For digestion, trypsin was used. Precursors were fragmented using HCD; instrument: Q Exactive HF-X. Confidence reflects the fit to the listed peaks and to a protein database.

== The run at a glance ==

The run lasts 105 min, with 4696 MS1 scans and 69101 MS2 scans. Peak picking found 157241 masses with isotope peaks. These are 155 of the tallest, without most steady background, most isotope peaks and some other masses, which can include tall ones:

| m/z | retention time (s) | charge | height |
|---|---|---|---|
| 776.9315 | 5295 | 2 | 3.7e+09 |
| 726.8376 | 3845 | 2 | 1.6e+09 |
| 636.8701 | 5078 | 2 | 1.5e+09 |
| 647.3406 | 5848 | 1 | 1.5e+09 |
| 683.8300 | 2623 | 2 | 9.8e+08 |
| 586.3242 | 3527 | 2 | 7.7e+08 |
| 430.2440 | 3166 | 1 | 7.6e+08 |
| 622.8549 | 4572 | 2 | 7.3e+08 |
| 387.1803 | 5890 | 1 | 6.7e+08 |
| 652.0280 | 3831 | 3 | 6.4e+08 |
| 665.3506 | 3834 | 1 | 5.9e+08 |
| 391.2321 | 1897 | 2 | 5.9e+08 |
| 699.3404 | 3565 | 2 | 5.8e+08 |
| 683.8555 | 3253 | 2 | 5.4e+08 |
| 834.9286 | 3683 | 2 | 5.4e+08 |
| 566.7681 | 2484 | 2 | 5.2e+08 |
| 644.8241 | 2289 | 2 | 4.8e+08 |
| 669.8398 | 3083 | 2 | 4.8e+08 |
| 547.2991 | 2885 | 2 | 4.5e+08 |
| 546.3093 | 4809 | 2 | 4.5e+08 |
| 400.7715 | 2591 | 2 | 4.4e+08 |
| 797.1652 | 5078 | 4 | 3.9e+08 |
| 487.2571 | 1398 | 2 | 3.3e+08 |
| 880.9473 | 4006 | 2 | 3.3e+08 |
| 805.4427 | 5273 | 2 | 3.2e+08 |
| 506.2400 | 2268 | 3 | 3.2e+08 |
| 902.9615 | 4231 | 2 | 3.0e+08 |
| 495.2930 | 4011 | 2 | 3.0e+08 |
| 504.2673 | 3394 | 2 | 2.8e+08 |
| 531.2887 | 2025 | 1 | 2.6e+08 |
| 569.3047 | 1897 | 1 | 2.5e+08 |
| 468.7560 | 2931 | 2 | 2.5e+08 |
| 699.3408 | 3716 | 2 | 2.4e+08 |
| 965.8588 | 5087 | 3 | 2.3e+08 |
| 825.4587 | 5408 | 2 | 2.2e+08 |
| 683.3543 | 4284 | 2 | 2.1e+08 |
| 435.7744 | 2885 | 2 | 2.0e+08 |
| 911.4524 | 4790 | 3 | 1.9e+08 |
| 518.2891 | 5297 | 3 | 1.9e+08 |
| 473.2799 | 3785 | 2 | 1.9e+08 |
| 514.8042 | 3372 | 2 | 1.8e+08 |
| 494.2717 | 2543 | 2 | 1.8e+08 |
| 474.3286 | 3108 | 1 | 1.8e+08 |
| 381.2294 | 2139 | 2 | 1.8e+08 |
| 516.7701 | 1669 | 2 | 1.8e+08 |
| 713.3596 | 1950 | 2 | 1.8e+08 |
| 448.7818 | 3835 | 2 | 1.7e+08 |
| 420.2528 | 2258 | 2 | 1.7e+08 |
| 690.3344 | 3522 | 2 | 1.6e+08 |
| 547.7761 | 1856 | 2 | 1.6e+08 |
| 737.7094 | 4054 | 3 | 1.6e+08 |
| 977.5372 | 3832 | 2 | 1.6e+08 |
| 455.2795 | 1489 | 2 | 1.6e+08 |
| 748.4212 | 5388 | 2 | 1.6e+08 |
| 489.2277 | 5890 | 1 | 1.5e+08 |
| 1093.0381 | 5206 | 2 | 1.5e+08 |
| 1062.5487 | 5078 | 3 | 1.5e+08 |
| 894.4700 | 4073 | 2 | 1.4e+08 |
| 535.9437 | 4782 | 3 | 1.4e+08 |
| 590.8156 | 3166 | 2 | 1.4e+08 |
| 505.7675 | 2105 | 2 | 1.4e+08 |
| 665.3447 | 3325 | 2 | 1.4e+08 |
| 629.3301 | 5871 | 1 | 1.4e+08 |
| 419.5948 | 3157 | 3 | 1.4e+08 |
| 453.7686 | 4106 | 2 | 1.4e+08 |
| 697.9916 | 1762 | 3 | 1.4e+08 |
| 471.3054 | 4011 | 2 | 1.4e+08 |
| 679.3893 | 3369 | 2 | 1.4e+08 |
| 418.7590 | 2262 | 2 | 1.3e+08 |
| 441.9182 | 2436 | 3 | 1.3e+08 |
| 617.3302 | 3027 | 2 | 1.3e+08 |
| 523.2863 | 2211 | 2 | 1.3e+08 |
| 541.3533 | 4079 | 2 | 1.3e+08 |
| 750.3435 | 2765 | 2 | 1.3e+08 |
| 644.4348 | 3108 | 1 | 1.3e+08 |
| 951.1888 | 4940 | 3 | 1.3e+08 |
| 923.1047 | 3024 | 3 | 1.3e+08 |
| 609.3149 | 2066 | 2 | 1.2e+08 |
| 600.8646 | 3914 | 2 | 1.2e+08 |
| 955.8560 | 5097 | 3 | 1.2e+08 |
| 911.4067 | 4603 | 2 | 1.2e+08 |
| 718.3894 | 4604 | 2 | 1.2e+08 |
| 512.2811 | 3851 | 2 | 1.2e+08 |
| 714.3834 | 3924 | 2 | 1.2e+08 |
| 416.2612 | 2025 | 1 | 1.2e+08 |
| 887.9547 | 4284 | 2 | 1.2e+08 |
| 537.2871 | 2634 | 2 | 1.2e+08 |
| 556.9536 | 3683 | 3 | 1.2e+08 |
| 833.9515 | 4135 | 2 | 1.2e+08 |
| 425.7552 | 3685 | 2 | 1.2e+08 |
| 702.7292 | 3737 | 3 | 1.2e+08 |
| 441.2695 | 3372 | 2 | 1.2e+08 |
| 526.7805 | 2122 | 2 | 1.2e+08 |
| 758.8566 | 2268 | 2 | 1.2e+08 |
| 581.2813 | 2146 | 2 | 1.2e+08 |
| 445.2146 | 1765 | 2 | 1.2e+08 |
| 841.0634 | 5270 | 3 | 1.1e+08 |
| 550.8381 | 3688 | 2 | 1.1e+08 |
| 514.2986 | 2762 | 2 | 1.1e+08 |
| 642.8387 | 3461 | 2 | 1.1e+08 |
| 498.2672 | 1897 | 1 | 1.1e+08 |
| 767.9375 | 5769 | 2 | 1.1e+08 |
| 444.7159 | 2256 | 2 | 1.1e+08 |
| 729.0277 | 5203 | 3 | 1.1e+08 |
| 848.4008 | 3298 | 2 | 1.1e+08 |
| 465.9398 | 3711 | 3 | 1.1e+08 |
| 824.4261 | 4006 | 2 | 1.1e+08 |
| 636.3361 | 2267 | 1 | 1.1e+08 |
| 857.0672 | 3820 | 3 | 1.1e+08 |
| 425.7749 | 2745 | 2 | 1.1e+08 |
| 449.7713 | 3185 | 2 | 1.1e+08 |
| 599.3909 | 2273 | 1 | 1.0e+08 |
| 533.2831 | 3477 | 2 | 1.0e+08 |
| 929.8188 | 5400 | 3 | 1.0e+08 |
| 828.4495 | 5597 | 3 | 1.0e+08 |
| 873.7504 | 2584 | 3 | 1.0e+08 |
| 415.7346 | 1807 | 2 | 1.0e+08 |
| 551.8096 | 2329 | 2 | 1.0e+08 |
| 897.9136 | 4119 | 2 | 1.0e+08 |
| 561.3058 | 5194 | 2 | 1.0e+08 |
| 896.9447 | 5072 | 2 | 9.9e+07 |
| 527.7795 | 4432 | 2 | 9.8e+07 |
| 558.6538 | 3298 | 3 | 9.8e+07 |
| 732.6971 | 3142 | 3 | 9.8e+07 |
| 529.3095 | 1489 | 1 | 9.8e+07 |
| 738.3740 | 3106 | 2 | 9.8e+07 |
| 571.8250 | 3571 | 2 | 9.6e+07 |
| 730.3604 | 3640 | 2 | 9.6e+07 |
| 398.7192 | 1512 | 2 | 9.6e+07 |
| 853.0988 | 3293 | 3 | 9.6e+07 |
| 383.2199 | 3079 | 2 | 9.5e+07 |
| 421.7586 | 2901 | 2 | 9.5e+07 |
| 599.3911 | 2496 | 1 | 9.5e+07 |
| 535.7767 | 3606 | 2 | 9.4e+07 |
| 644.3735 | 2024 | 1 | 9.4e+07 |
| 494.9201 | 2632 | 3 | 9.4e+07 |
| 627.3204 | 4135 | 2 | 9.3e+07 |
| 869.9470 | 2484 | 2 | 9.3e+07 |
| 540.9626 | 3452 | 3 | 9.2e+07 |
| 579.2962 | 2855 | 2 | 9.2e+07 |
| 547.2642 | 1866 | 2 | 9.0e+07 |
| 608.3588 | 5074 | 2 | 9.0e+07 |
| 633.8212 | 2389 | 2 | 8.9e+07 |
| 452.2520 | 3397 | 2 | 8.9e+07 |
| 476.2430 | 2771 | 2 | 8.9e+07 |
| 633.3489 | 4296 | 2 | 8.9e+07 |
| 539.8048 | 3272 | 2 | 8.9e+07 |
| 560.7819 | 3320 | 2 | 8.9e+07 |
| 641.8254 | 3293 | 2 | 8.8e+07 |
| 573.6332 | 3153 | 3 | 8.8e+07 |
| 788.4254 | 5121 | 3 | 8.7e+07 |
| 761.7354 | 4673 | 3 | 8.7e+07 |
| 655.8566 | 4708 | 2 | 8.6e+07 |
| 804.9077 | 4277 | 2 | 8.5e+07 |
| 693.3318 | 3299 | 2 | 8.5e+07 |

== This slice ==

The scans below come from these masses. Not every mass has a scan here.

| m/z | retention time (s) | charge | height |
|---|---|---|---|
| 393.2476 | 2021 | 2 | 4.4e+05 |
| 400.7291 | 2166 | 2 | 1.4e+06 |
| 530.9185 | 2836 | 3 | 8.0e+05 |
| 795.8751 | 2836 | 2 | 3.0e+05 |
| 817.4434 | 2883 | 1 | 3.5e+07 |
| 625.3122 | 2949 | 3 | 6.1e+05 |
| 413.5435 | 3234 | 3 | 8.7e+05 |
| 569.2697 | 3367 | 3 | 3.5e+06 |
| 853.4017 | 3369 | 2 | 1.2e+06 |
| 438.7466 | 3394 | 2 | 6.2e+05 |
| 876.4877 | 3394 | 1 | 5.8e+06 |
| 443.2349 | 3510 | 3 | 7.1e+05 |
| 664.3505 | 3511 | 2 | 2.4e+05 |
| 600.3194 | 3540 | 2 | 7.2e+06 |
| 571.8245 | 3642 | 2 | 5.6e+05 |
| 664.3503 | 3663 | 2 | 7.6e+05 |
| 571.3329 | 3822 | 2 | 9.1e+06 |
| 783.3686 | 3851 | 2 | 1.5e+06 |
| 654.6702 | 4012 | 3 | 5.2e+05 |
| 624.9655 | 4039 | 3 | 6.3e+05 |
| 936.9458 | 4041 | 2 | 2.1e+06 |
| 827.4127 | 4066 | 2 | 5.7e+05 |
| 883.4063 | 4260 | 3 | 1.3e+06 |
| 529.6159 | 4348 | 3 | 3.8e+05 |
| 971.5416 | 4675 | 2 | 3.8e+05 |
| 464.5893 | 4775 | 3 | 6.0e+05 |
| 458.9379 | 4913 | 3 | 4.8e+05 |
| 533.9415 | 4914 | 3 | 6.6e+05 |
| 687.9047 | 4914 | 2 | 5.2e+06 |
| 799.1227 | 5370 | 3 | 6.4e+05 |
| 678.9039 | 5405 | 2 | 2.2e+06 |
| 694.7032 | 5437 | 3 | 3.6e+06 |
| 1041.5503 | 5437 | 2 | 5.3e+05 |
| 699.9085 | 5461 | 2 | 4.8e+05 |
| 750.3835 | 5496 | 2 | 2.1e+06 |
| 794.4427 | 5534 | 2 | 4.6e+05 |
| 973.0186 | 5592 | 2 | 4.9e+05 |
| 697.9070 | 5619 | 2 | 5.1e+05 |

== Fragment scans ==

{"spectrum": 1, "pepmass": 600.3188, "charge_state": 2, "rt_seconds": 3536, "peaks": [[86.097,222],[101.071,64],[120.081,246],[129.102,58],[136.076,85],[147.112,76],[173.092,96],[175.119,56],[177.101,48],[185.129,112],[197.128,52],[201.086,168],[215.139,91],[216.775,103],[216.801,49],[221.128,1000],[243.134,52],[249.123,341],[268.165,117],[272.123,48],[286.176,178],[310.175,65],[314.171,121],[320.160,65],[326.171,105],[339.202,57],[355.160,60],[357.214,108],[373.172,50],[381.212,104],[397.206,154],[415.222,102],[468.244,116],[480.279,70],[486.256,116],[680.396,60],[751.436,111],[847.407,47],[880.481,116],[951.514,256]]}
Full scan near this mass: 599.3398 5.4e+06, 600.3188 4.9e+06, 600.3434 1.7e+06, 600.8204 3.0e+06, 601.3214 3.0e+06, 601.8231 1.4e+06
Proposed sequence: TFAEASLVAYK, very high, 99%
Matched peaks: y1 = 147.11 | y2 = 310.18 | y3 = 381.21 | y4 = 480.28 | y6 = 680.40 | y7 = 751.44 | y8 = 880.48 | y9 = 951.51 | b2 = 249.12 | b3 = 320.16 | y1-H2O = 129.10 | a2 = 221.13 | int(AE-CO) = 173.09 | int(AE) = 201.09 | int(AEA) = 272.12 | immonium L/I = 86.10 | immonium F = 120.08 | immonium Y = 136.08

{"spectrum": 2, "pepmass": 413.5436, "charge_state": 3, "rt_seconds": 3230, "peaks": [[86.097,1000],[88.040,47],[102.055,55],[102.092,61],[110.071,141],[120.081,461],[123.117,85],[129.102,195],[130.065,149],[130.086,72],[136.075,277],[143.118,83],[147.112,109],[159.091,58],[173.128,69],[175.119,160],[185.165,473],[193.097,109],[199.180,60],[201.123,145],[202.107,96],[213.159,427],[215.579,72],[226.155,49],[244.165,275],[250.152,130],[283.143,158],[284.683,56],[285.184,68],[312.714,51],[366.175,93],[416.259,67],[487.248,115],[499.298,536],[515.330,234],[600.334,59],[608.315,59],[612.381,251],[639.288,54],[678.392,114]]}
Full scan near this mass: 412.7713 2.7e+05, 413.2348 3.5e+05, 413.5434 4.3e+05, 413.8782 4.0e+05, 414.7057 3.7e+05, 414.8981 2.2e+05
Proposed sequence: N(deam)IHWSIENPK, moderate, 75%
Matched peaks: y1 = 147.11 | y2 = 244.17 | y4 = 487.25 | y5 = 600.33 | b3 = 366.18 | b5 = 639.29 | y1-H2O = 129.10 | y1-NH3 = 130.09 | y2-H2O = 226.16 | a1 = 88.04 | a2 = 201.12 | immonium L/I = 86.10 | immonium E = 102.06 | immonium H = 110.07 | immonium W = 159.09

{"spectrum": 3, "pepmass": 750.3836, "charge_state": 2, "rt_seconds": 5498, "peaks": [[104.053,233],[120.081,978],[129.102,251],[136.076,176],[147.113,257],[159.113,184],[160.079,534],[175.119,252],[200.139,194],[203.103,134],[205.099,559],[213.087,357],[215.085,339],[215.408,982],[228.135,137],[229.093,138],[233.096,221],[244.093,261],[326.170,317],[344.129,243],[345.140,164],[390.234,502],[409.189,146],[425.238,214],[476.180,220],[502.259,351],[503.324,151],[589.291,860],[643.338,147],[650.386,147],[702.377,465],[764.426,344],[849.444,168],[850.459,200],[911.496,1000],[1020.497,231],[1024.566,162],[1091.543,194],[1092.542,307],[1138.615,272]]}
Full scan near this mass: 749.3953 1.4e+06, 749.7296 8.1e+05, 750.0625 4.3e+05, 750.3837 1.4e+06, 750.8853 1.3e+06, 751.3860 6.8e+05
Proposed sequence: MTENIFNFLTAAK, very high, 99%
Matched peaks: y1 = 147.11 | y4 = 390.23 | y5 = 503.32 | y6 = 650.39 | y7 = 764.43 | y8 = 911.50 | y9 = 1024.57 | y10 = 1138.62 | b2 = 233.10 | b4 = 476.18 | y1-H2O = 129.10 | y2-H2O = 200.14 | b2-H2O = 215.09 | b3-H2O = 344.13 | a2 = 205.10 | int(NI) = 228.14 | int(EN) = 244.09 | int(TEN) = 345.14 | int(FNF) = 409.19 | immonium M = 104.05 | immonium F = 120.08

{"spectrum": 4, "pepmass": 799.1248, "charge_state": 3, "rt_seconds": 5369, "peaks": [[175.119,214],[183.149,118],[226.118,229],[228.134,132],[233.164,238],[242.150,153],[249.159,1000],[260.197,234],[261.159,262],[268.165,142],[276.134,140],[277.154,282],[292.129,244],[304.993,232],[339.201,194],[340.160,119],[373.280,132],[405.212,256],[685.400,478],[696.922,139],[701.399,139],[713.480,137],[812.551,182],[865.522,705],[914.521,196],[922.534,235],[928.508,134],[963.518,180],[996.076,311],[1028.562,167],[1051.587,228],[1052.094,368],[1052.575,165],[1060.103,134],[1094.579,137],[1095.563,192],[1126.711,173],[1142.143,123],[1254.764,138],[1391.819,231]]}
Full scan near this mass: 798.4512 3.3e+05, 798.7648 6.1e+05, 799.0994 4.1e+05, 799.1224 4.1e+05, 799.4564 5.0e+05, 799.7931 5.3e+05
Proposed sequence: LYQFNPQLHQTNVVVQILLK, very high, 99%
Matched peaks: y2 = 260.20 | y3 = 373.28 | y6 = 713.48 | y7 = 812.55 | y10 = 1126.71 | y11 = 1254.76 | y12 = 1391.82 | y15++ = 865.52 | y16++ = 922.53 | y17++ = 996.08 | y18++ = 1060.10 | b2 = 277.15 | b3 = 405.21 | y18-NH3++ = 1051.59 | a2 = 249.16 | int(PQ) = 226.12 | int(VQ) = 228.13 | int(QL) = 242.15 | int(QF) = 276.13 | int(YQ) = 292.13 | int(PQL) = 339.20 | int(NPQ) = 340.16 | y18-NH3++ iso1 = 1052.09

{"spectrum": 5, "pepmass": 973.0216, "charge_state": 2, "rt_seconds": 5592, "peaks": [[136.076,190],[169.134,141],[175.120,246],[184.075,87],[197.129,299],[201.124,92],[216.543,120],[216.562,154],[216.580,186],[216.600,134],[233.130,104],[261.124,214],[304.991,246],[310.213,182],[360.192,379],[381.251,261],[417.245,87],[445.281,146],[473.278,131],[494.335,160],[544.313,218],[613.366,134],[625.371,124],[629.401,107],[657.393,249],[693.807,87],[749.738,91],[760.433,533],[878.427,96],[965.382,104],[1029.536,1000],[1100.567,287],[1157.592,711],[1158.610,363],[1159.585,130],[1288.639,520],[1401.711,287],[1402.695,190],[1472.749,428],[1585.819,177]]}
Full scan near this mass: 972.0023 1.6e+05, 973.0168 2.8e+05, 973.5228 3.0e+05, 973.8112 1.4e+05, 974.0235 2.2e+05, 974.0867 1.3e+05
Proposed sequence: YPVIALMGAPGDFPVLER, very high, 99%
Matched peaks: y1 = 175.12 | y3 = 417.25 | y5 = 613.37 | y6 = 760.43 | y9 = 1029.54 | y10 = 1100.57 | y11 = 1157.59 | y12 = 1288.64 | y13 = 1401.71 | y14 = 1472.75 | y15 = 1585.82 | b2 = 261.12 | b3 = 360.19 | b4 = 473.28 | b5 = 544.31 | b6 = 657.39 | a2 = 233.13 | a4 = 445.28 | a6 = 629.40 | int(PV-CO) = 169.13 | int(PV) = 197.13 | int(PVI) = 310.21 | int(PVIA) = 381.25 | int(PVIAL) = 494.34 | int(PVIALM) = 625.37 | immonium Y = 136.08

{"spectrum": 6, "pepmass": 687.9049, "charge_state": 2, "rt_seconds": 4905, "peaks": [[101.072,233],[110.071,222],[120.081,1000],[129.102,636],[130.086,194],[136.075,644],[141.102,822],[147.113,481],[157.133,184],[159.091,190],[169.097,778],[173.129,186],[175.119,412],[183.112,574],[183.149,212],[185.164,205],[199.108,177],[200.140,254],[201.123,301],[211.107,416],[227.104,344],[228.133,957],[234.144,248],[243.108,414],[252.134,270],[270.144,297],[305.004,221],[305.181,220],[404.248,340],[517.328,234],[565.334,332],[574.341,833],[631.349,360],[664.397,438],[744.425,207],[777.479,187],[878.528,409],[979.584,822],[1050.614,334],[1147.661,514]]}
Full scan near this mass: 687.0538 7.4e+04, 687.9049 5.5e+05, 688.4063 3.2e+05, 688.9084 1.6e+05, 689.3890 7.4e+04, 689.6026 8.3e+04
Proposed sequence: LNPATTLFIVASK, very high, 99%
Matched peaks: y1 = 147.11 | y2 = 234.14 | y3 = 305.18 | y4 = 404.25 | y5 = 517.33 | y6 = 664.40 | y7 = 777.48 | y8 = 878.53 | y9 = 979.58 | y10 = 1050.61 | y11 = 1147.66 | y11++ = 574.34 | y12++ = 631.35 | b2 = 228.13 | y1-H2O = 129.10 | y1-NH3 = 130.09 | y11-H2O++ = 565.33 | b2-NH3 = 211.11 | a2 = 200.14 | int(PA-CO) = 141.10 | int(PA) = 169.10 | int(PAT-H2O) = 252.13 | int(PAT) = 270.14 | immonium F = 120.08

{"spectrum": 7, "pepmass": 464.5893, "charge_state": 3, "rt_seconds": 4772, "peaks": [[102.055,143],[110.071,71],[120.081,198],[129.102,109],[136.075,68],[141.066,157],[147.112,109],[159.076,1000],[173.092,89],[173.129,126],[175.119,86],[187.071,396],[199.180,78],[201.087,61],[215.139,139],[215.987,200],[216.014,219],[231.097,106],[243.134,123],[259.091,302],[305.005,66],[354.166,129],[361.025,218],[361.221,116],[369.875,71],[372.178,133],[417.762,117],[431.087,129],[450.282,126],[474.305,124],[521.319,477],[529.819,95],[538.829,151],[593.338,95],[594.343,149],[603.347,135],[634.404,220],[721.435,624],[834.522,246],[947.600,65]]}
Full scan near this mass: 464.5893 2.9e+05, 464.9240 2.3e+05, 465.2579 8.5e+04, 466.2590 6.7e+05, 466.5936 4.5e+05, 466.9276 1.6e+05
Proposed sequence: DAEELLSIAFRK, very high, 99%
Matched peaks: y1 = 147.11 | y3 = 450.28 | y4 = 521.32 | y5 = 634.40 | y6 = 721.44 | y6++ = 361.22 | y7 = 834.52 | y7++ = 417.76 | y8 = 947.60 | y8++ = 474.31 | y9++ = 538.83 | y10++ = 603.35 | b2 = 187.07 | y1-H2O = 129.10 | y9-H2O++ = 529.82 | y10-H2O++ = 594.34 | a2 = 159.08 | int(AE-CO) = 173.09 | int(AE) = 201.09 | int(EL-CO) = 215.14 | int(EE-CO) = 231.10 | int(EL) = 243.13 | int(EE) = 259.09 | int(EEL-H2O) = 354.17 | int(EEL) = 372.18 | immonium E = 102.06 | immonium F = 120.08

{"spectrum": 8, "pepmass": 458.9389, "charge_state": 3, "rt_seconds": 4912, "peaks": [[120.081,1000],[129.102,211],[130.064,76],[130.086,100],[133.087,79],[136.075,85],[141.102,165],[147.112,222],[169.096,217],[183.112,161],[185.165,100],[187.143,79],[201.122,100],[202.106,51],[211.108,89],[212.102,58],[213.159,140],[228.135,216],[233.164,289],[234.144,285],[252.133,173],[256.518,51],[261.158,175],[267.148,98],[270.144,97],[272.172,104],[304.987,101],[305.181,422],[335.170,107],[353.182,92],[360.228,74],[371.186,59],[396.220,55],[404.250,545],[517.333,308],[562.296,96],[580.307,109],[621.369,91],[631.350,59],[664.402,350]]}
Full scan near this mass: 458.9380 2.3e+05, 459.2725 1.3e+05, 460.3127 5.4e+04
The same neutral mass as scan 6, in a different charge state and at about the same time. The peaks in common include that scan's b2, y1, y2, y3, y4, y5 and y6.
Proposed sequence: LNPATTLFIVASK, very high, 99%
Matched peaks: y1 = 147.11 | y2 = 234.14 | y3 = 305.18 | y4 = 404.25 | y5 = 517.33 | y6 = 664.40 | b2 = 228.14 | b4 = 396.22 | y1-H2O = 129.10 | y1-NH3 = 130.09 | b2-NH3 = 211.11 | b6-H2O = 580.31 | int(PA-CO) = 141.10 | int(PA) = 169.10 | int(IV-CO) = 185.17 | int(NP) = 212.10 | int(IV) = 213.16 | int(LF-CO) = 233.16 | int(PAT-H2O) = 252.13 | int(LF) = 261.16 | int(PAT) = 270.14 | int(FIV) = 360.23 | immonium F = 120.08

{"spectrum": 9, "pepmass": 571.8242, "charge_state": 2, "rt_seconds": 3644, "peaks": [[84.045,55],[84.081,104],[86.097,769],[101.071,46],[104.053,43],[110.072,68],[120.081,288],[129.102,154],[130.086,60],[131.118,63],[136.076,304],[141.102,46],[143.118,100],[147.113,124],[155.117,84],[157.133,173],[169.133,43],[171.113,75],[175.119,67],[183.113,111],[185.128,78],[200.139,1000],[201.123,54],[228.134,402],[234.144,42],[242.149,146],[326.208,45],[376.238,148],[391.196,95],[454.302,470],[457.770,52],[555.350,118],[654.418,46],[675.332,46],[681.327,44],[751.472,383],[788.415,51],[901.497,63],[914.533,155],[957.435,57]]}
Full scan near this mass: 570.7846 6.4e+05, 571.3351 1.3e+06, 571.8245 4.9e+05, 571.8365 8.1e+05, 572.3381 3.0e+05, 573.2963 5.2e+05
Proposed sequence: IQLLNDIAN(deam)K, low, 45%; or IQLLN(deam)DIANK, very low, 25%
Matched peaks for the first candidate: y1 = 147.11 | y6 = 675.33 | y7 = 788.42 | y8 = 901.50 | b2 = 242.15 | y1-H2O = 129.10 | y1-NH3 = 130.09 | immonium Q-NH3 = 84.05 | immonium K-NH3 = 84.08 | immonium L/I = 86.10 | immonium Q = 101.07

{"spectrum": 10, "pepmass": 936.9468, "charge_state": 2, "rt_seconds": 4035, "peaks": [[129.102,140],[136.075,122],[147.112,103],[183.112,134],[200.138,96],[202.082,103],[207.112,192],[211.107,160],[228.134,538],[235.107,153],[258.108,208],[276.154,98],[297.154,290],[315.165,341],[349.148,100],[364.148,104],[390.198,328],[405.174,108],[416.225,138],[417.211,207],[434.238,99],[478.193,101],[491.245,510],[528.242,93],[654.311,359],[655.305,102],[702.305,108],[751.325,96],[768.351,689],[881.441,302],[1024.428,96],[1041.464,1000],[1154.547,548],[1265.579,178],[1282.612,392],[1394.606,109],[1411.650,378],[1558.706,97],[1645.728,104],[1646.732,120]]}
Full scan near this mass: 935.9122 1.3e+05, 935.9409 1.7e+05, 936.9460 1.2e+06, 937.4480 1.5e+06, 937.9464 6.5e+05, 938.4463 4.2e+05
Proposed sequence: LNSFEQLC(cam)INYTNEK, very high, 99%
Matched peaks: y1 = 147.11 | y2 = 276.15 | y3 = 390.20 | y4 = 491.25 | y5 = 654.31 | y6 = 768.35 | y7 = 881.44 | y8 = 1041.46 | y9 = 1154.55 | y10 = 1282.61 | y11 = 1411.65 | y12 = 1558.71 | b2 = 228.13 | b3 = 315.17 | y1-H2O = 129.10 | y6-NH3 = 751.33 | y10-NH3 = 1265.58 | b2-NH3 = 211.11 | b3-H2O = 297.15 | b6-NH3 = 702.31 | a2 = 200.14 | int(NS) = 202.08 | int(SF-CO) = 207.11 | int(SF) = 235.11 | int(EQ) = 258.11 | int(NSF) = 349.15 | int(SFE) = 364.15 | int(FEQ) = 405.17 | int(NSFE) = 478.19 | immonium Y = 136.08

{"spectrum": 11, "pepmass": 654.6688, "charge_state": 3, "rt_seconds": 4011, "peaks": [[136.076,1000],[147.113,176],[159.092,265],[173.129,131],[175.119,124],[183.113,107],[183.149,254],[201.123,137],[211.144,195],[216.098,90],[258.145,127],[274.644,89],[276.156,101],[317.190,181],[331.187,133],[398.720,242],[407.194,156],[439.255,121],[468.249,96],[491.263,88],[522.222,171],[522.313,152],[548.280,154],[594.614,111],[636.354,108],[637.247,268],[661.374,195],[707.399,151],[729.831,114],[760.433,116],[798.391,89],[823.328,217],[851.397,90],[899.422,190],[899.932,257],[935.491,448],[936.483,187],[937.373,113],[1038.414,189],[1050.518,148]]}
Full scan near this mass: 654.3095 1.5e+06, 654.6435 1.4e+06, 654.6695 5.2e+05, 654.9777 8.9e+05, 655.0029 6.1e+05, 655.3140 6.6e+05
Proposed sequence: ISANSDPLLDPMANPHIR as its M+1 isotope, high, 90%
Matched peaks: y1 = 175.12 | y4 = 522.31 | y5 = 636.35 | y6 = 707.40 | y8 = 935.49 | y8++ = 468.25 | y9 = 1050.52 | b2 = 201.12 | b8 = 798.39 | b2-H2O = 183.11 | a2 = 173.13 | int(DPLL) = 439.26

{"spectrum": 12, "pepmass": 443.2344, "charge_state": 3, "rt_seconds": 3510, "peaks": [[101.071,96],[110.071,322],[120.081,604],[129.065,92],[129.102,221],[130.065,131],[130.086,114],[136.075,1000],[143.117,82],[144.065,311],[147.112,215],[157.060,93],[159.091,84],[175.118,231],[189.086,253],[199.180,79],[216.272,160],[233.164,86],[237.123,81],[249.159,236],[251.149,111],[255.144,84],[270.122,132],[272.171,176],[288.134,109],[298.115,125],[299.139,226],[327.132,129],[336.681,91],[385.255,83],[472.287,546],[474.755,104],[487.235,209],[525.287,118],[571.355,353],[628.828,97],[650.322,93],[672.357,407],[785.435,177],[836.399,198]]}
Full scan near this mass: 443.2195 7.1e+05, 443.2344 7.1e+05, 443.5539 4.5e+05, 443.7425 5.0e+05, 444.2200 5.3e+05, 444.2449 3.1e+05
Proposed sequence: AGILHWGNGQFK, very high, 99%
Matched peaks: y1 = 147.11 | y6 = 650.32 | y7 = 836.40 | y8++ = 487.24 | y11++ = 628.83 | b2 = 129.07 | y1-H2O = 129.10 | y1-NH3 = 130.09 | a2 = 101.07 | immonium H = 110.07 | immonium F = 120.08 | immonium W = 159.09

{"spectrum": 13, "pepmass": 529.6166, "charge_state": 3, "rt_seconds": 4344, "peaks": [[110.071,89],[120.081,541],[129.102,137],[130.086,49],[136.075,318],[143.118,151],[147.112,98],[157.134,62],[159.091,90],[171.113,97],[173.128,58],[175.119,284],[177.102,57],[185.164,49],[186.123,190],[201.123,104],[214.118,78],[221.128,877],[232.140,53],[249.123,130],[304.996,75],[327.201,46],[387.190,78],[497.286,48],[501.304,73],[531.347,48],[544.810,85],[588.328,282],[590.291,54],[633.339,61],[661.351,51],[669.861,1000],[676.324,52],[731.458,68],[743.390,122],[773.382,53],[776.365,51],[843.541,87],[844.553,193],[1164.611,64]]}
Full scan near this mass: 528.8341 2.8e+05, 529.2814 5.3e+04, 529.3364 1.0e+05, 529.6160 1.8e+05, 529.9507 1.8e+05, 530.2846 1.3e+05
Proposed sequence: TFYSSLVRPVFDR, very high, 98%
Matched peaks: y1 = 175.12 | y5 = 633.34 | y8++ = 501.30 | y9++ = 544.81 | y10++ = 588.33 | y11++ = 669.86 | y12++ = 743.39 | b2 = 249.12 | y11-NH3++ = 661.35 | a2 = 221.13 | int(SL-CO) = 173.13 | int(SL) = 201.12 | immonium F = 120.08 | immonium Y = 136.08

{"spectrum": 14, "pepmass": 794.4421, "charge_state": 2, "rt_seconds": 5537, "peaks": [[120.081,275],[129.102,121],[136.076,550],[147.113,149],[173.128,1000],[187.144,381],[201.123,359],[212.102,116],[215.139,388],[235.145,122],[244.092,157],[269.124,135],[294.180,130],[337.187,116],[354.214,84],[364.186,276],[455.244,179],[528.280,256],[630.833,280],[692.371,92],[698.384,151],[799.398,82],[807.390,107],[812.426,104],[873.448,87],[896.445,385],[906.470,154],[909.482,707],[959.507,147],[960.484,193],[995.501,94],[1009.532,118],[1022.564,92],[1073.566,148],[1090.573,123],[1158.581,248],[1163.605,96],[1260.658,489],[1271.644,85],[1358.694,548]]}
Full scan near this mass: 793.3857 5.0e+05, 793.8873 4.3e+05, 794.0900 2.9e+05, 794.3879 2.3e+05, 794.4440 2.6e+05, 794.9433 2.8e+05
Proposed sequence: TIIPGSIVDEFLQR, high, 90%
Matched peaks: y5 = 692.37 | y7 = 906.47 | y10 = 1163.61 | y11 = 1260.66 | y11++ = 630.83 | b2 = 215.14 | a2 = 187.14 | immonium F = 120.08

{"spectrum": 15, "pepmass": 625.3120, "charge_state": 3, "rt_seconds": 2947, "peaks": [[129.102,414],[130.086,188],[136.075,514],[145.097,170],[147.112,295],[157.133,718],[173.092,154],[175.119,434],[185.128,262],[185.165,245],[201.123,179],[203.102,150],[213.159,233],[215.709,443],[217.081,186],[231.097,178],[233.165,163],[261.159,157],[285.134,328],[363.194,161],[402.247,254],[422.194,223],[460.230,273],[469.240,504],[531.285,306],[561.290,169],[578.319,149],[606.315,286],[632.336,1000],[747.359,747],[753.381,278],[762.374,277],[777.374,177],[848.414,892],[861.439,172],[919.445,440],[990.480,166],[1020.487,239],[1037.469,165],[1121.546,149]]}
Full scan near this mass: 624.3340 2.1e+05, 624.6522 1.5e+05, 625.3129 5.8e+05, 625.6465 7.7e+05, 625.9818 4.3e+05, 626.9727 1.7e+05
Proposed sequence: ALFHHFTTATDTENIR, very high, 99%
Matched peaks: y1 = 175.12 | y3 = 402.25 | y4 = 531.29 | y5 = 632.34 | y6 = 747.36 | y7 = 848.41 | y8 = 919.45 | y8++ = 460.23 | y9 = 1020.49 | y10 = 1121.55 | b2 = 185.13 | b5 = 606.32 | b6 = 753.38 | b8-H2O++ = 469.24 | a2 = 157.13 | a5 = 578.32 | int(TA-CO) = 145.10 | int(TA) = 173.09 | int(TT) = 203.10 | int(TD) = 217.08 | int(TE) = 231.10 | int(LF-CO) = 233.17 | int(LF) = 261.16 | int(FH) = 285.13 | int(FHH) = 422.19

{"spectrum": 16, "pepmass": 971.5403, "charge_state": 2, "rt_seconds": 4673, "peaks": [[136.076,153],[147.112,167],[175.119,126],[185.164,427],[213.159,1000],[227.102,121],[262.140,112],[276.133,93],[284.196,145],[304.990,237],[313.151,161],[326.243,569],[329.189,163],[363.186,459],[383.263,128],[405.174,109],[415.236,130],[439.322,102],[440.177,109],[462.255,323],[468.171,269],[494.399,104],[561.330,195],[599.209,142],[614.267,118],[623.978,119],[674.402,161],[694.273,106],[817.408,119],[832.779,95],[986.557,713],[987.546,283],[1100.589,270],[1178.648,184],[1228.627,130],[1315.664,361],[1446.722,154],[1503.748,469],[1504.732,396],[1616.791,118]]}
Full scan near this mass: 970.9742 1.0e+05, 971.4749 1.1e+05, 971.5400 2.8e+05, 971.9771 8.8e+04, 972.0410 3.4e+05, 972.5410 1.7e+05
Proposed sequence: IVILGMSQNPSQIVVTDK, very high, 99%
Matched peaks: y1 = 147.11 | y2 = 262.14 | y3 = 363.19 | y4 = 462.26 | y5 = 561.33 | y6 = 674.40 | y9 = 986.56 | y10 = 1100.59 | y12 = 1315.66 | y13 = 1446.72 | y14 = 1503.75 | b2 = 213.16 | b3 = 326.24 | b4 = 439.32 | a2 = 185.16 | int(ILG) = 284.20 | int(PSQ) = 313.15 | int(VILG) = 383.26 | int(ILGM) = 415.24

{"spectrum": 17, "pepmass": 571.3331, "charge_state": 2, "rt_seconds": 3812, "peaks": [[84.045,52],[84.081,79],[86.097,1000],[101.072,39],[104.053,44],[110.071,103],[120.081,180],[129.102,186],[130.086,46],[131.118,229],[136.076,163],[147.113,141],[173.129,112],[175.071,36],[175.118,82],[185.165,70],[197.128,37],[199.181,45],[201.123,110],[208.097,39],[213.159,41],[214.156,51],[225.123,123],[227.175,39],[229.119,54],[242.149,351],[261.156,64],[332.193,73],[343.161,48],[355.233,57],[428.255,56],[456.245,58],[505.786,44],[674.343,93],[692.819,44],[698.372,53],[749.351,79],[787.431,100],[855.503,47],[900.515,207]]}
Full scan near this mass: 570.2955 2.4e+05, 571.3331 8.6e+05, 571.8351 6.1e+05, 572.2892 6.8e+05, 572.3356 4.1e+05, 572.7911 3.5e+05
Proposed sequence: IQLLNDIANK, very high, 99%
Matched peaks: y1 = 147.11 | y2 = 261.16 | y3 = 332.19 | y6 = 674.34 | y7 = 787.43 | y8 = 900.52 | b2 = 242.15 | b3 = 355.23 | y1-H2O = 129.10 | y1-NH3 = 130.09 | y4-NH3 = 428.26 | y9-H2O++ = 505.79 | b2-NH3 = 225.12 | a2 = 214.16 | int(LL-CO) = 199.18 | int(DI-CO) = 201.12 | int(LL) = 227.18 | int(DI) = 229.12 | int(LND) = 343.16 | int(LLND) = 456.25 | immonium Q-NH3 = 84.05 | immonium K-NH3 = 84.08 | immonium L/I = 86.10 | immonium Q = 101.07

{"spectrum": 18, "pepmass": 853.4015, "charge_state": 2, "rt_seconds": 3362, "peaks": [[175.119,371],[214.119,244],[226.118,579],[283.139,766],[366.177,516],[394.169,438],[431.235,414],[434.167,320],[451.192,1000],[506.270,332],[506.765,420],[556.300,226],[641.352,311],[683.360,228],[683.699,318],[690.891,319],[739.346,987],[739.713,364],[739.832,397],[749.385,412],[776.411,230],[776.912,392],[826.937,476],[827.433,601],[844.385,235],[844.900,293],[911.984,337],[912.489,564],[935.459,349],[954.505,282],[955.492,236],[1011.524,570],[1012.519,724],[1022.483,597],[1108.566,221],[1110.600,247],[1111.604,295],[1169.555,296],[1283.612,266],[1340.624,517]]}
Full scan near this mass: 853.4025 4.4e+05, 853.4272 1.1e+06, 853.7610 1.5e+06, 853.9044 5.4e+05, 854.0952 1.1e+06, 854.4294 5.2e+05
Proposed sequence: LDHGNFSWGSESITR, very high, 99%
Matched peaks: y1 = 175.12 | y7 = 749.39 | y8 = 935.46 | y9 = 1022.48 | y10 = 1169.56 | y11 = 1283.61 | y12 = 1340.62 | y13++ = 739.35 | b3 = 366.18 | precursor-H2O++ = 844.39 | precursor-NH3++ = 844.90

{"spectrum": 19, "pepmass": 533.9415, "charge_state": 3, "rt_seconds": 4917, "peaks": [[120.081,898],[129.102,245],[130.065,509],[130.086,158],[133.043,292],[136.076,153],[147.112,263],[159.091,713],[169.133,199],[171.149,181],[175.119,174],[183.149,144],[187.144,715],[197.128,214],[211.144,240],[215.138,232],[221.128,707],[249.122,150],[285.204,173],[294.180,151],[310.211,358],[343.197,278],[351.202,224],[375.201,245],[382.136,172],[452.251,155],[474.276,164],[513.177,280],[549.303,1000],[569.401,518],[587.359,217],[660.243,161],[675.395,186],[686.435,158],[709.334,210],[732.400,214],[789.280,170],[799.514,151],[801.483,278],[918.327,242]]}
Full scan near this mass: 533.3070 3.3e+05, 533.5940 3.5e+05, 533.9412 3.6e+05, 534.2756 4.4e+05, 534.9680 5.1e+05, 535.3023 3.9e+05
Proposed sequence: HDEMFEEIPLVIK, very high, 99%
Matched peaks: y1 = 147.11 | y5 = 569.40 | y5++ = 285.20 | b3 = 382.14 | b4 = 513.18 | b5 = 660.24 | b6 = 789.28 | b7 = 918.33 | y1-H2O = 129.10 | y1-NH3 = 130.09 | int(PLV) = 310.21 | immonium F = 120.08
Probable second peptide in the scan: TIQFVDWC(cam)PTGFK (3+), giving b2 = 215.14 | y2 = 294.18 | b3 = 343.20 | y3 = 351.20 | y4 = 452.25 | y5 = 549.30 | y6 = 709.33

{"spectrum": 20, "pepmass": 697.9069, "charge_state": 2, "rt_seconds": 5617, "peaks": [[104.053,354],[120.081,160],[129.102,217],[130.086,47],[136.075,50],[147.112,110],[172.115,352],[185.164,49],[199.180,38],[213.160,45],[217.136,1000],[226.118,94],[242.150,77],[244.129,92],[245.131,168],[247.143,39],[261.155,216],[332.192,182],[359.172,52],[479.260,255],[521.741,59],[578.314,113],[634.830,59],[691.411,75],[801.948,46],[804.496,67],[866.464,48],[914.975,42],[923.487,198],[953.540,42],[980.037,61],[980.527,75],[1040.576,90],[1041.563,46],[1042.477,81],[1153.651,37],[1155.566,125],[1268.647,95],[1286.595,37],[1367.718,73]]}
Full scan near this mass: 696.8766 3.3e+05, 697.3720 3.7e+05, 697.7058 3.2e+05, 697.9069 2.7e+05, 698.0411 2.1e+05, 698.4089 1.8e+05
Proposed sequence: AAVISFLLLEYR, high, 90%
Matched peaks: y7 = 953.54 | y8 = 1040.58 | y9 = 1153.65 | b3 = 242.15 | immonium F = 120.08 | immonium Y = 136.08

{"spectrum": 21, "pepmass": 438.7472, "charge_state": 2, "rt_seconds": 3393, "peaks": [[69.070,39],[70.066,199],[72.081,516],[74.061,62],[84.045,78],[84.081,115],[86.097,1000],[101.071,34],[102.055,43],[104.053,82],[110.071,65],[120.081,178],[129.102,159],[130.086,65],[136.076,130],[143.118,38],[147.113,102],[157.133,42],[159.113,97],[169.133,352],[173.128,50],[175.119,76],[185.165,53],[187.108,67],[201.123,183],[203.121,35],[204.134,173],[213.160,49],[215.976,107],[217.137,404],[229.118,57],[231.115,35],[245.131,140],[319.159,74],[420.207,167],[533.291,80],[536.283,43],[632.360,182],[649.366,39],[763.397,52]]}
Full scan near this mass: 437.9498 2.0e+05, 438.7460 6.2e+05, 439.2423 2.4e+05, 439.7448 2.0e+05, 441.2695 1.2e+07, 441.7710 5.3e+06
Proposed sequence: IMVITDGK, very high, 99%
Matched peaks: y1 = 147.11 | y2 = 204.13 | y3 = 319.16 | y4 = 420.21 | y5 = 533.29 | y6 = 632.36 | y7 = 763.40 | b2 = 245.13 | y1-H2O = 129.10 | y1-NH3 = 130.09 | y2-NH3 = 187.11 | a2 = 217.14 | int(VI-CO) = 185.17 | int(MV-CO) = 203.12 | int(VI) = 213.16 | int(MV) = 231.12 | immonium V = 72.08 | immonium T = 74.06 | immonium K-NH3 = 84.08 | immonium L/I = 86.10 | immonium M = 104.05

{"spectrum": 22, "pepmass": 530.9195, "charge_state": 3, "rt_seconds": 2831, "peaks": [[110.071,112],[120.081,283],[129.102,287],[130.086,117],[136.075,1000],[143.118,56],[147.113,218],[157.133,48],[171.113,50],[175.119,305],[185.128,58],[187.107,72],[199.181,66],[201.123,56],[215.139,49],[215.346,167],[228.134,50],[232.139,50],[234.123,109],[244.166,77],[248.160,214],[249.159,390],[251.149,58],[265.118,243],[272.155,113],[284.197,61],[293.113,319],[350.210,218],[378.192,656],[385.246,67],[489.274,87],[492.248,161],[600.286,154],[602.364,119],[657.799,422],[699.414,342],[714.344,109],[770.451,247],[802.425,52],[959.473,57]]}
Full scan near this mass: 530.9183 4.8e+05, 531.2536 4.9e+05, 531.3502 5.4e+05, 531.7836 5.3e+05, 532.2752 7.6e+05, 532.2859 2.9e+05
Proposed sequence: YLDTDLDPDRPDR, very high, 99%
Matched peaks: y1 = 175.12 | y4++ = 272.16 | y6++ = 378.19 | y8++ = 492.25 | y10++ = 600.29 | y11++ = 657.80 | y12++ = 714.34 | a2 = 249.16 | immonium Y = 136.08

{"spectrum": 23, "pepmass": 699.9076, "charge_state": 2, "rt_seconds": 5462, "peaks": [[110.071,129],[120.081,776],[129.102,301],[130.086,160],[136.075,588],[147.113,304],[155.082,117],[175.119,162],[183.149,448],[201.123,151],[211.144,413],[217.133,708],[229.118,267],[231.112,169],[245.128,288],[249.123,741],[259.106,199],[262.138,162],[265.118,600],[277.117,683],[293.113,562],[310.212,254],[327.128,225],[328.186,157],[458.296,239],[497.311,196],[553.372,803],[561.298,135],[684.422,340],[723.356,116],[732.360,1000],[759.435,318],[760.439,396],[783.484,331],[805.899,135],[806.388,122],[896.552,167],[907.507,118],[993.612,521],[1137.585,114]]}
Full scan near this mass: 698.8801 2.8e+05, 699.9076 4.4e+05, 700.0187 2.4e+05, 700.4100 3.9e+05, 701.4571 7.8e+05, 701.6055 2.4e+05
Proposed sequence: EYLPLVMPPVLK, very high, 99%
Matched peaks: y1 = 147.11 | y5 = 553.37 | y6 = 684.42 | y7 = 783.48 | y8 = 896.55 | y9 = 993.61 | y9++ = 497.31 | b2 = 293.11 | y1-H2O = 129.10 | y1-NH3 = 130.09 | a2 = 265.12 | int(PLV) = 310.21 | immonium Y = 136.08

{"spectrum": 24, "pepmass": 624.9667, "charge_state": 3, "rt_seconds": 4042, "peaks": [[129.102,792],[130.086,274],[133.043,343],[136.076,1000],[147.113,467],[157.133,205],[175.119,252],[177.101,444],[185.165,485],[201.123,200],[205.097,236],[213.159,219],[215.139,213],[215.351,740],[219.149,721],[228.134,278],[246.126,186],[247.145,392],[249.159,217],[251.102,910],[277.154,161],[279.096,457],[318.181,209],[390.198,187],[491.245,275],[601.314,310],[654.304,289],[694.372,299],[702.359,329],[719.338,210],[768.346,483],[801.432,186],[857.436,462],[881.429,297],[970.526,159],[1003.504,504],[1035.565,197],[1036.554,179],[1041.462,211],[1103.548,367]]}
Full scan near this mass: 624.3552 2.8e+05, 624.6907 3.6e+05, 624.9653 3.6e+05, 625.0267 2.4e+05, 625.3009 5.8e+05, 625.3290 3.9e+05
Same neutral mass as scan 10, in a different charge state and at about the same time. Shared peaks include that scan's b2, y1, y3, y4, y5, y6, y7 and y8.
Proposed sequence: LNSFEQLC(cam)INYTNEK, very high, 99%
Matched peaks: y1 = 147.11 | y3 = 390.20 | y4 = 491.25 | y4++ = 246.13 | y5 = 654.30 | y6 = 768.35 | y7 = 881.43 | y8 = 1041.46 | b2 = 228.13 | b6 = 719.34 | y1-H2O = 129.10 | y1-NH3 = 130.09 | immonium C(cam) = 133.04 | immonium Y = 136.08

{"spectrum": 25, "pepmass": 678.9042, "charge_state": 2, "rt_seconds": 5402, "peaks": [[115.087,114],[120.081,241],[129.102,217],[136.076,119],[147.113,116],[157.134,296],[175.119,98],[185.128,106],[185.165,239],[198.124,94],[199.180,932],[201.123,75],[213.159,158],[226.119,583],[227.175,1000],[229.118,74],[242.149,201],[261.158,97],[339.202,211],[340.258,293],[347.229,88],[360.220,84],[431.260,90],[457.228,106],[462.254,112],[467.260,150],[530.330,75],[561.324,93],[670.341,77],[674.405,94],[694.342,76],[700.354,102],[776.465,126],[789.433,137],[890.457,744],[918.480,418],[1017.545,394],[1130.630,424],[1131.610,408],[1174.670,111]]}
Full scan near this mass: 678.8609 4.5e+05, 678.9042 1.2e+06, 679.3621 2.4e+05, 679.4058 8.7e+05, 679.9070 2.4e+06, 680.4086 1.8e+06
Proposed sequence: unidentified

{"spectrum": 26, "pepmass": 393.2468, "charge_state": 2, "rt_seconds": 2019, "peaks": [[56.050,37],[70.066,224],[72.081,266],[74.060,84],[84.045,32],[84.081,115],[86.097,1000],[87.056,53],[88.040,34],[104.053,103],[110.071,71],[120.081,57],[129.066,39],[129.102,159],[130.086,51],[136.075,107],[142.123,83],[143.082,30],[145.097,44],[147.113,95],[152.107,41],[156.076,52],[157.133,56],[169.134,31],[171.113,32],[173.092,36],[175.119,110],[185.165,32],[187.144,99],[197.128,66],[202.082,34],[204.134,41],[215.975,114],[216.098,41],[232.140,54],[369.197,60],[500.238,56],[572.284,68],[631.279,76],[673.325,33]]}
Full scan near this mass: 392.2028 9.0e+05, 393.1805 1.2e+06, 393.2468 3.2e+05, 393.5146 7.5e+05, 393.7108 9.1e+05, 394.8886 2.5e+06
Proposed sequence: QLGLGLGK, very low, 15%; or QLVAAVGK, very low, 10%
Matched peaks for the first candidate: y1 = 147.11 | y2 = 204.13 | y1-H2O = 129.10 | y1-NH3 = 130.09 | immonium Q-NH3 = 84.05 | immonium K-NH3 = 84.08 | immonium L/I = 86.10

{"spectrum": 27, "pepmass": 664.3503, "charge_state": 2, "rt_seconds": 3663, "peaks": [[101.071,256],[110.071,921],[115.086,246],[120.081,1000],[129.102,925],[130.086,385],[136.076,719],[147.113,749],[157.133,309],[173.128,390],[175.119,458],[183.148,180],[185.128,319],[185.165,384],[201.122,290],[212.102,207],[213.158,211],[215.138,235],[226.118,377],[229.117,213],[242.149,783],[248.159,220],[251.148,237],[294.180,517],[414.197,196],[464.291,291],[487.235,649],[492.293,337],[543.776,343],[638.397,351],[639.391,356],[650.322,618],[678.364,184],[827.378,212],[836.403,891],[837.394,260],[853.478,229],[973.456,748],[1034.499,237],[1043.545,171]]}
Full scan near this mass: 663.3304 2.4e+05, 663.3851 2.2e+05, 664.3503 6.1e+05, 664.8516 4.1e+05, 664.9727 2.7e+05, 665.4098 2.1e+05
Same neutral mass as scan 12, at another charge, but 3 min later. Recurring here: that scan's y1, y6, y7 and y8++.
Proposed sequence: AGILHWGNGQFK, very high, 99%
Matched peaks: y1 = 147.11 | y2 = 294.18 | y6 = 650.32 | y7 = 836.40 | y8 = 973.46 | y8++ = 487.24 | y9++ = 543.78 | b3 = 242.15 | b5 = 492.29 | b6 = 678.36 | y1-H2O = 129.10 | y1-NH3 = 130.09 | a2 = 101.07 | int(LH) = 251.15 | immonium H = 110.07 | immonium F = 120.08

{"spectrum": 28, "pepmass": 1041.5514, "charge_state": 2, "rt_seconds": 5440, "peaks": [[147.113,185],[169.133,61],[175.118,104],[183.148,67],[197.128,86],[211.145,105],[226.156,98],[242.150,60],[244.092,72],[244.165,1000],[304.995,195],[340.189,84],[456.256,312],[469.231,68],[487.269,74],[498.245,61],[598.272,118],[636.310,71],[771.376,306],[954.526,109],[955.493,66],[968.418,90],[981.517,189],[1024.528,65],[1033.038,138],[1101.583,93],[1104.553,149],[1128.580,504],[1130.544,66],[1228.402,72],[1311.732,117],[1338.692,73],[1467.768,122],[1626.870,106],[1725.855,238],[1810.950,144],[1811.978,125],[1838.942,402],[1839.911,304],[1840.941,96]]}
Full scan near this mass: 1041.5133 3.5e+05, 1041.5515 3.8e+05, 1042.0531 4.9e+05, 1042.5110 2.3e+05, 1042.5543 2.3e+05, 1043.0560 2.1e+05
Proposed sequence: RALDWEPIFPIEEELPK, very high, 99%
Matched peaks: y1 = 147.11 | y2 = 244.17 | y8 = 954.53 | y9 = 1101.58 | y11 = 1311.73 | y13 = 1626.87 | b4 = 456.26 | b6 = 771.38 | b8 = 981.52 | b9 = 1128.58 | b12 = 1467.77 | b14 = 1725.86 | b15 = 1838.94 | y2-H2O = 226.16 | a15 = 1810.95 | precursor-NH3++ = 1033.04 | int(PI-CO) = 183.15 | int(PI) = 211.15 | int(EPI) = 340.19 | int(PIEE) = 469.23 | int(PIEEE) = 598.27

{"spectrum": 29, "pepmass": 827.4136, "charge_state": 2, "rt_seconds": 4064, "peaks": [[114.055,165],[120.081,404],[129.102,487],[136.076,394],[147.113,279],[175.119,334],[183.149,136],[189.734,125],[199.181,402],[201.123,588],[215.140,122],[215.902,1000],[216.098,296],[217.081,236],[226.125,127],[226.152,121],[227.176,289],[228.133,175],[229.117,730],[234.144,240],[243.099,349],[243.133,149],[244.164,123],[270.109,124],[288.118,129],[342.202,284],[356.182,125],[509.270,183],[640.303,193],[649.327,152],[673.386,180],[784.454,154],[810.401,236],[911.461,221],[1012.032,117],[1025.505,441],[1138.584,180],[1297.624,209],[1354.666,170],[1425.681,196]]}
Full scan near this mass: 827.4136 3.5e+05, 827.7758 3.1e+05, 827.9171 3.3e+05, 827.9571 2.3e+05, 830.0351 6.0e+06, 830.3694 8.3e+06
Proposed sequence: VEASEINTGLMQFSK, very high, 99%
Matched peaks: y1 = 147.11 | y2 = 234.14 | y4 = 509.27 | y5 = 640.30 | y8 = 911.46 | y9 = 1025.51 | y10 = 1138.58 | y12 = 1354.67 | y13 = 1425.68 | b2 = 229.12 | y1-H2O = 129.10 | a2 = 201.12 | int(EAS-H2O) = 270.11 | int(EAS) = 288.12 | immonium F = 120.08

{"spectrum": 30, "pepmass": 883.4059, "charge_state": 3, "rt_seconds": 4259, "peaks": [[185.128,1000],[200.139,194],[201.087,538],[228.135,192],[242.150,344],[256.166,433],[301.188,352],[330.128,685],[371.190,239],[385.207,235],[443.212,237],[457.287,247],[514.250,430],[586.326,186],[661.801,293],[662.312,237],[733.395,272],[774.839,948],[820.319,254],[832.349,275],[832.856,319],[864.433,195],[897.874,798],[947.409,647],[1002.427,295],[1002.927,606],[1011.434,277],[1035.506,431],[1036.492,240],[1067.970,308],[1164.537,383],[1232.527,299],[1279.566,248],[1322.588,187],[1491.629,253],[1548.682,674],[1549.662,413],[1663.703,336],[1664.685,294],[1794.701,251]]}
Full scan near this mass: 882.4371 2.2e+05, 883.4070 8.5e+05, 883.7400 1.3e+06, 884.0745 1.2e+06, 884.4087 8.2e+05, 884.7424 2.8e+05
Proposed sequence: ALAEEVEVQD(me)GPNDDGEMFMRPGK, very low, 10%; or ALAEEVEVQDGPNDD(me)GEMFMRPGK, very low, 10%; or ALAEEVEVQDGPND(me)DGEMFMRPGK, very low, 10%; or ALAEEVE(me)VQDGPNDDGEMFMRPGK, very low, 5%
Matched peaks for the first candidate: y3 = 301.19 | y4 = 457.29 | y19++ = 1067.97 | y22++ = 1232.53 | b2 = 185.13 | b3 = 256.17 | b4 = 385.21 | b5 = 514.25 | int(AEE) = 330.13 | int(LAEE) = 443.21

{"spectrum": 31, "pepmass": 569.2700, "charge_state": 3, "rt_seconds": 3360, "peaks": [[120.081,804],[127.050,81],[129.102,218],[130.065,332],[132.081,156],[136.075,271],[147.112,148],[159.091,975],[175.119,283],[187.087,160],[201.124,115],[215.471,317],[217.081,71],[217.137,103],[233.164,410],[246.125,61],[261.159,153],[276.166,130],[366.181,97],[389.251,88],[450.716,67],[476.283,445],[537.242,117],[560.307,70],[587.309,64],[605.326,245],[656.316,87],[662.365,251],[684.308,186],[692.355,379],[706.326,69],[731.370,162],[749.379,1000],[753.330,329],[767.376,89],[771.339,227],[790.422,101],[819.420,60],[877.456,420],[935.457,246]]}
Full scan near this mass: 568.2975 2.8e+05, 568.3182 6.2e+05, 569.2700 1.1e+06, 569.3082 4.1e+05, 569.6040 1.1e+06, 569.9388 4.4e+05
Same neutral mass as scan 18, in a different charge state and at about the same time. Recurring here: scan 18's b3, y1, y7 and y8.
Proposed sequence: LDHGNFSWGSESITR, very high, 99%
Matched peaks: y1 = 175.12 | y2 = 276.17 | y3 = 389.25 | y4 = 476.28 | y5 = 605.33 | y6 = 692.36 | y7 = 749.38 | y8 = 935.46 | b3 = 366.18 | b5 = 537.24 | b6 = 684.31 | b7 = 771.34 | y5-H2O = 587.31 | y7-H2O = 731.37 | b7-H2O = 753.33 | a2 = 201.12 | a6 = 656.32 | int(SE) = 217.08 | immonium F = 120.08 | immonium W = 159.09

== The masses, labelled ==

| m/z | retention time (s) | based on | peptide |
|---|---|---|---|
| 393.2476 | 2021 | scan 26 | QLGLGLGK (only a guess) |
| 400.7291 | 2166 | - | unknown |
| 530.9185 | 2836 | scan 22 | YLDTDLDPDRPDR |
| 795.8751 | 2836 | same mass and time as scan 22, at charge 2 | YLDTDLDPDRPDR |
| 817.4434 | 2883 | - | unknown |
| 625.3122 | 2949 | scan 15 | ALFHHFTTATDTENIR |
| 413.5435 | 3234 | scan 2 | N(deam)IHWSIENPK (uncertain) |
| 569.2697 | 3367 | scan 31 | LDHGNFSWGSESITR |
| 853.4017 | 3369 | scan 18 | LDHGNFSWGSESITR |
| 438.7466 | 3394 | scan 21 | IMVITDGK |
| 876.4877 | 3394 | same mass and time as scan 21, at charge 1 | IMVITDGK |
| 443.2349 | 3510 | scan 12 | AGILHWGNGQFK |
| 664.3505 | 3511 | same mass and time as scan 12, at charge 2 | AGILHWGNGQFK |
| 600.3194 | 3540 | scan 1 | TFAEASLVAYK |
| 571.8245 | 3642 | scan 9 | IQLLNDIAN(deam)K (only a guess) |
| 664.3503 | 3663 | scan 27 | AGILHWGNGQFK |
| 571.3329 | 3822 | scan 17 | IQLLNDIANK |
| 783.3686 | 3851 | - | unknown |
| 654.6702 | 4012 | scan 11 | ISANSDPLLDPMANPHIR as its M+1 isotope |
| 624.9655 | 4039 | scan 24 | LNSFEQLC(cam)INYTNEK |
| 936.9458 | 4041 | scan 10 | LNSFEQLC(cam)INYTNEK |
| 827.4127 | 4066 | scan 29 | VEASEINTGLMQFSK |
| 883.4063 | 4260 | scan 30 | ALAEEVEVQD(me)GPNDDGEMFMRPGK (only a guess) |
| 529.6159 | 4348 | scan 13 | TFYSSLVRPVFDR |
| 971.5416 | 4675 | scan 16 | IVILGMSQNPSQIVVTDK |
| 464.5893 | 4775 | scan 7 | DAEELLSIAFRK |
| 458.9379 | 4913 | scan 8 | LNPATTLFIVASK |
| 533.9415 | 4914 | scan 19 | HDEMFEEIPLVIK |
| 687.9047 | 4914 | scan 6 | LNPATTLFIVASK |
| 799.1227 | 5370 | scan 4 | LYQFNPQLHQTNVVVQILLK |
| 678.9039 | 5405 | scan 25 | unknown |
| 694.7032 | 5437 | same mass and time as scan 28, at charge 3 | RALDWEPIFPIEEELPK |
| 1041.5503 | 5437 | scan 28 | RALDWEPIFPIEEELPK |
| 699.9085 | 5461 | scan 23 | EYLPLVMPPVLK |
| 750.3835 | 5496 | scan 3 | MTENIFNFLTAAK |
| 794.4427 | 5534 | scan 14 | TIIPGSIVDEFLQR |
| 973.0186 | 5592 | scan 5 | YPVIALMGAPGDFPVLER |
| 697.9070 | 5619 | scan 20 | AAVISFLLLEYR |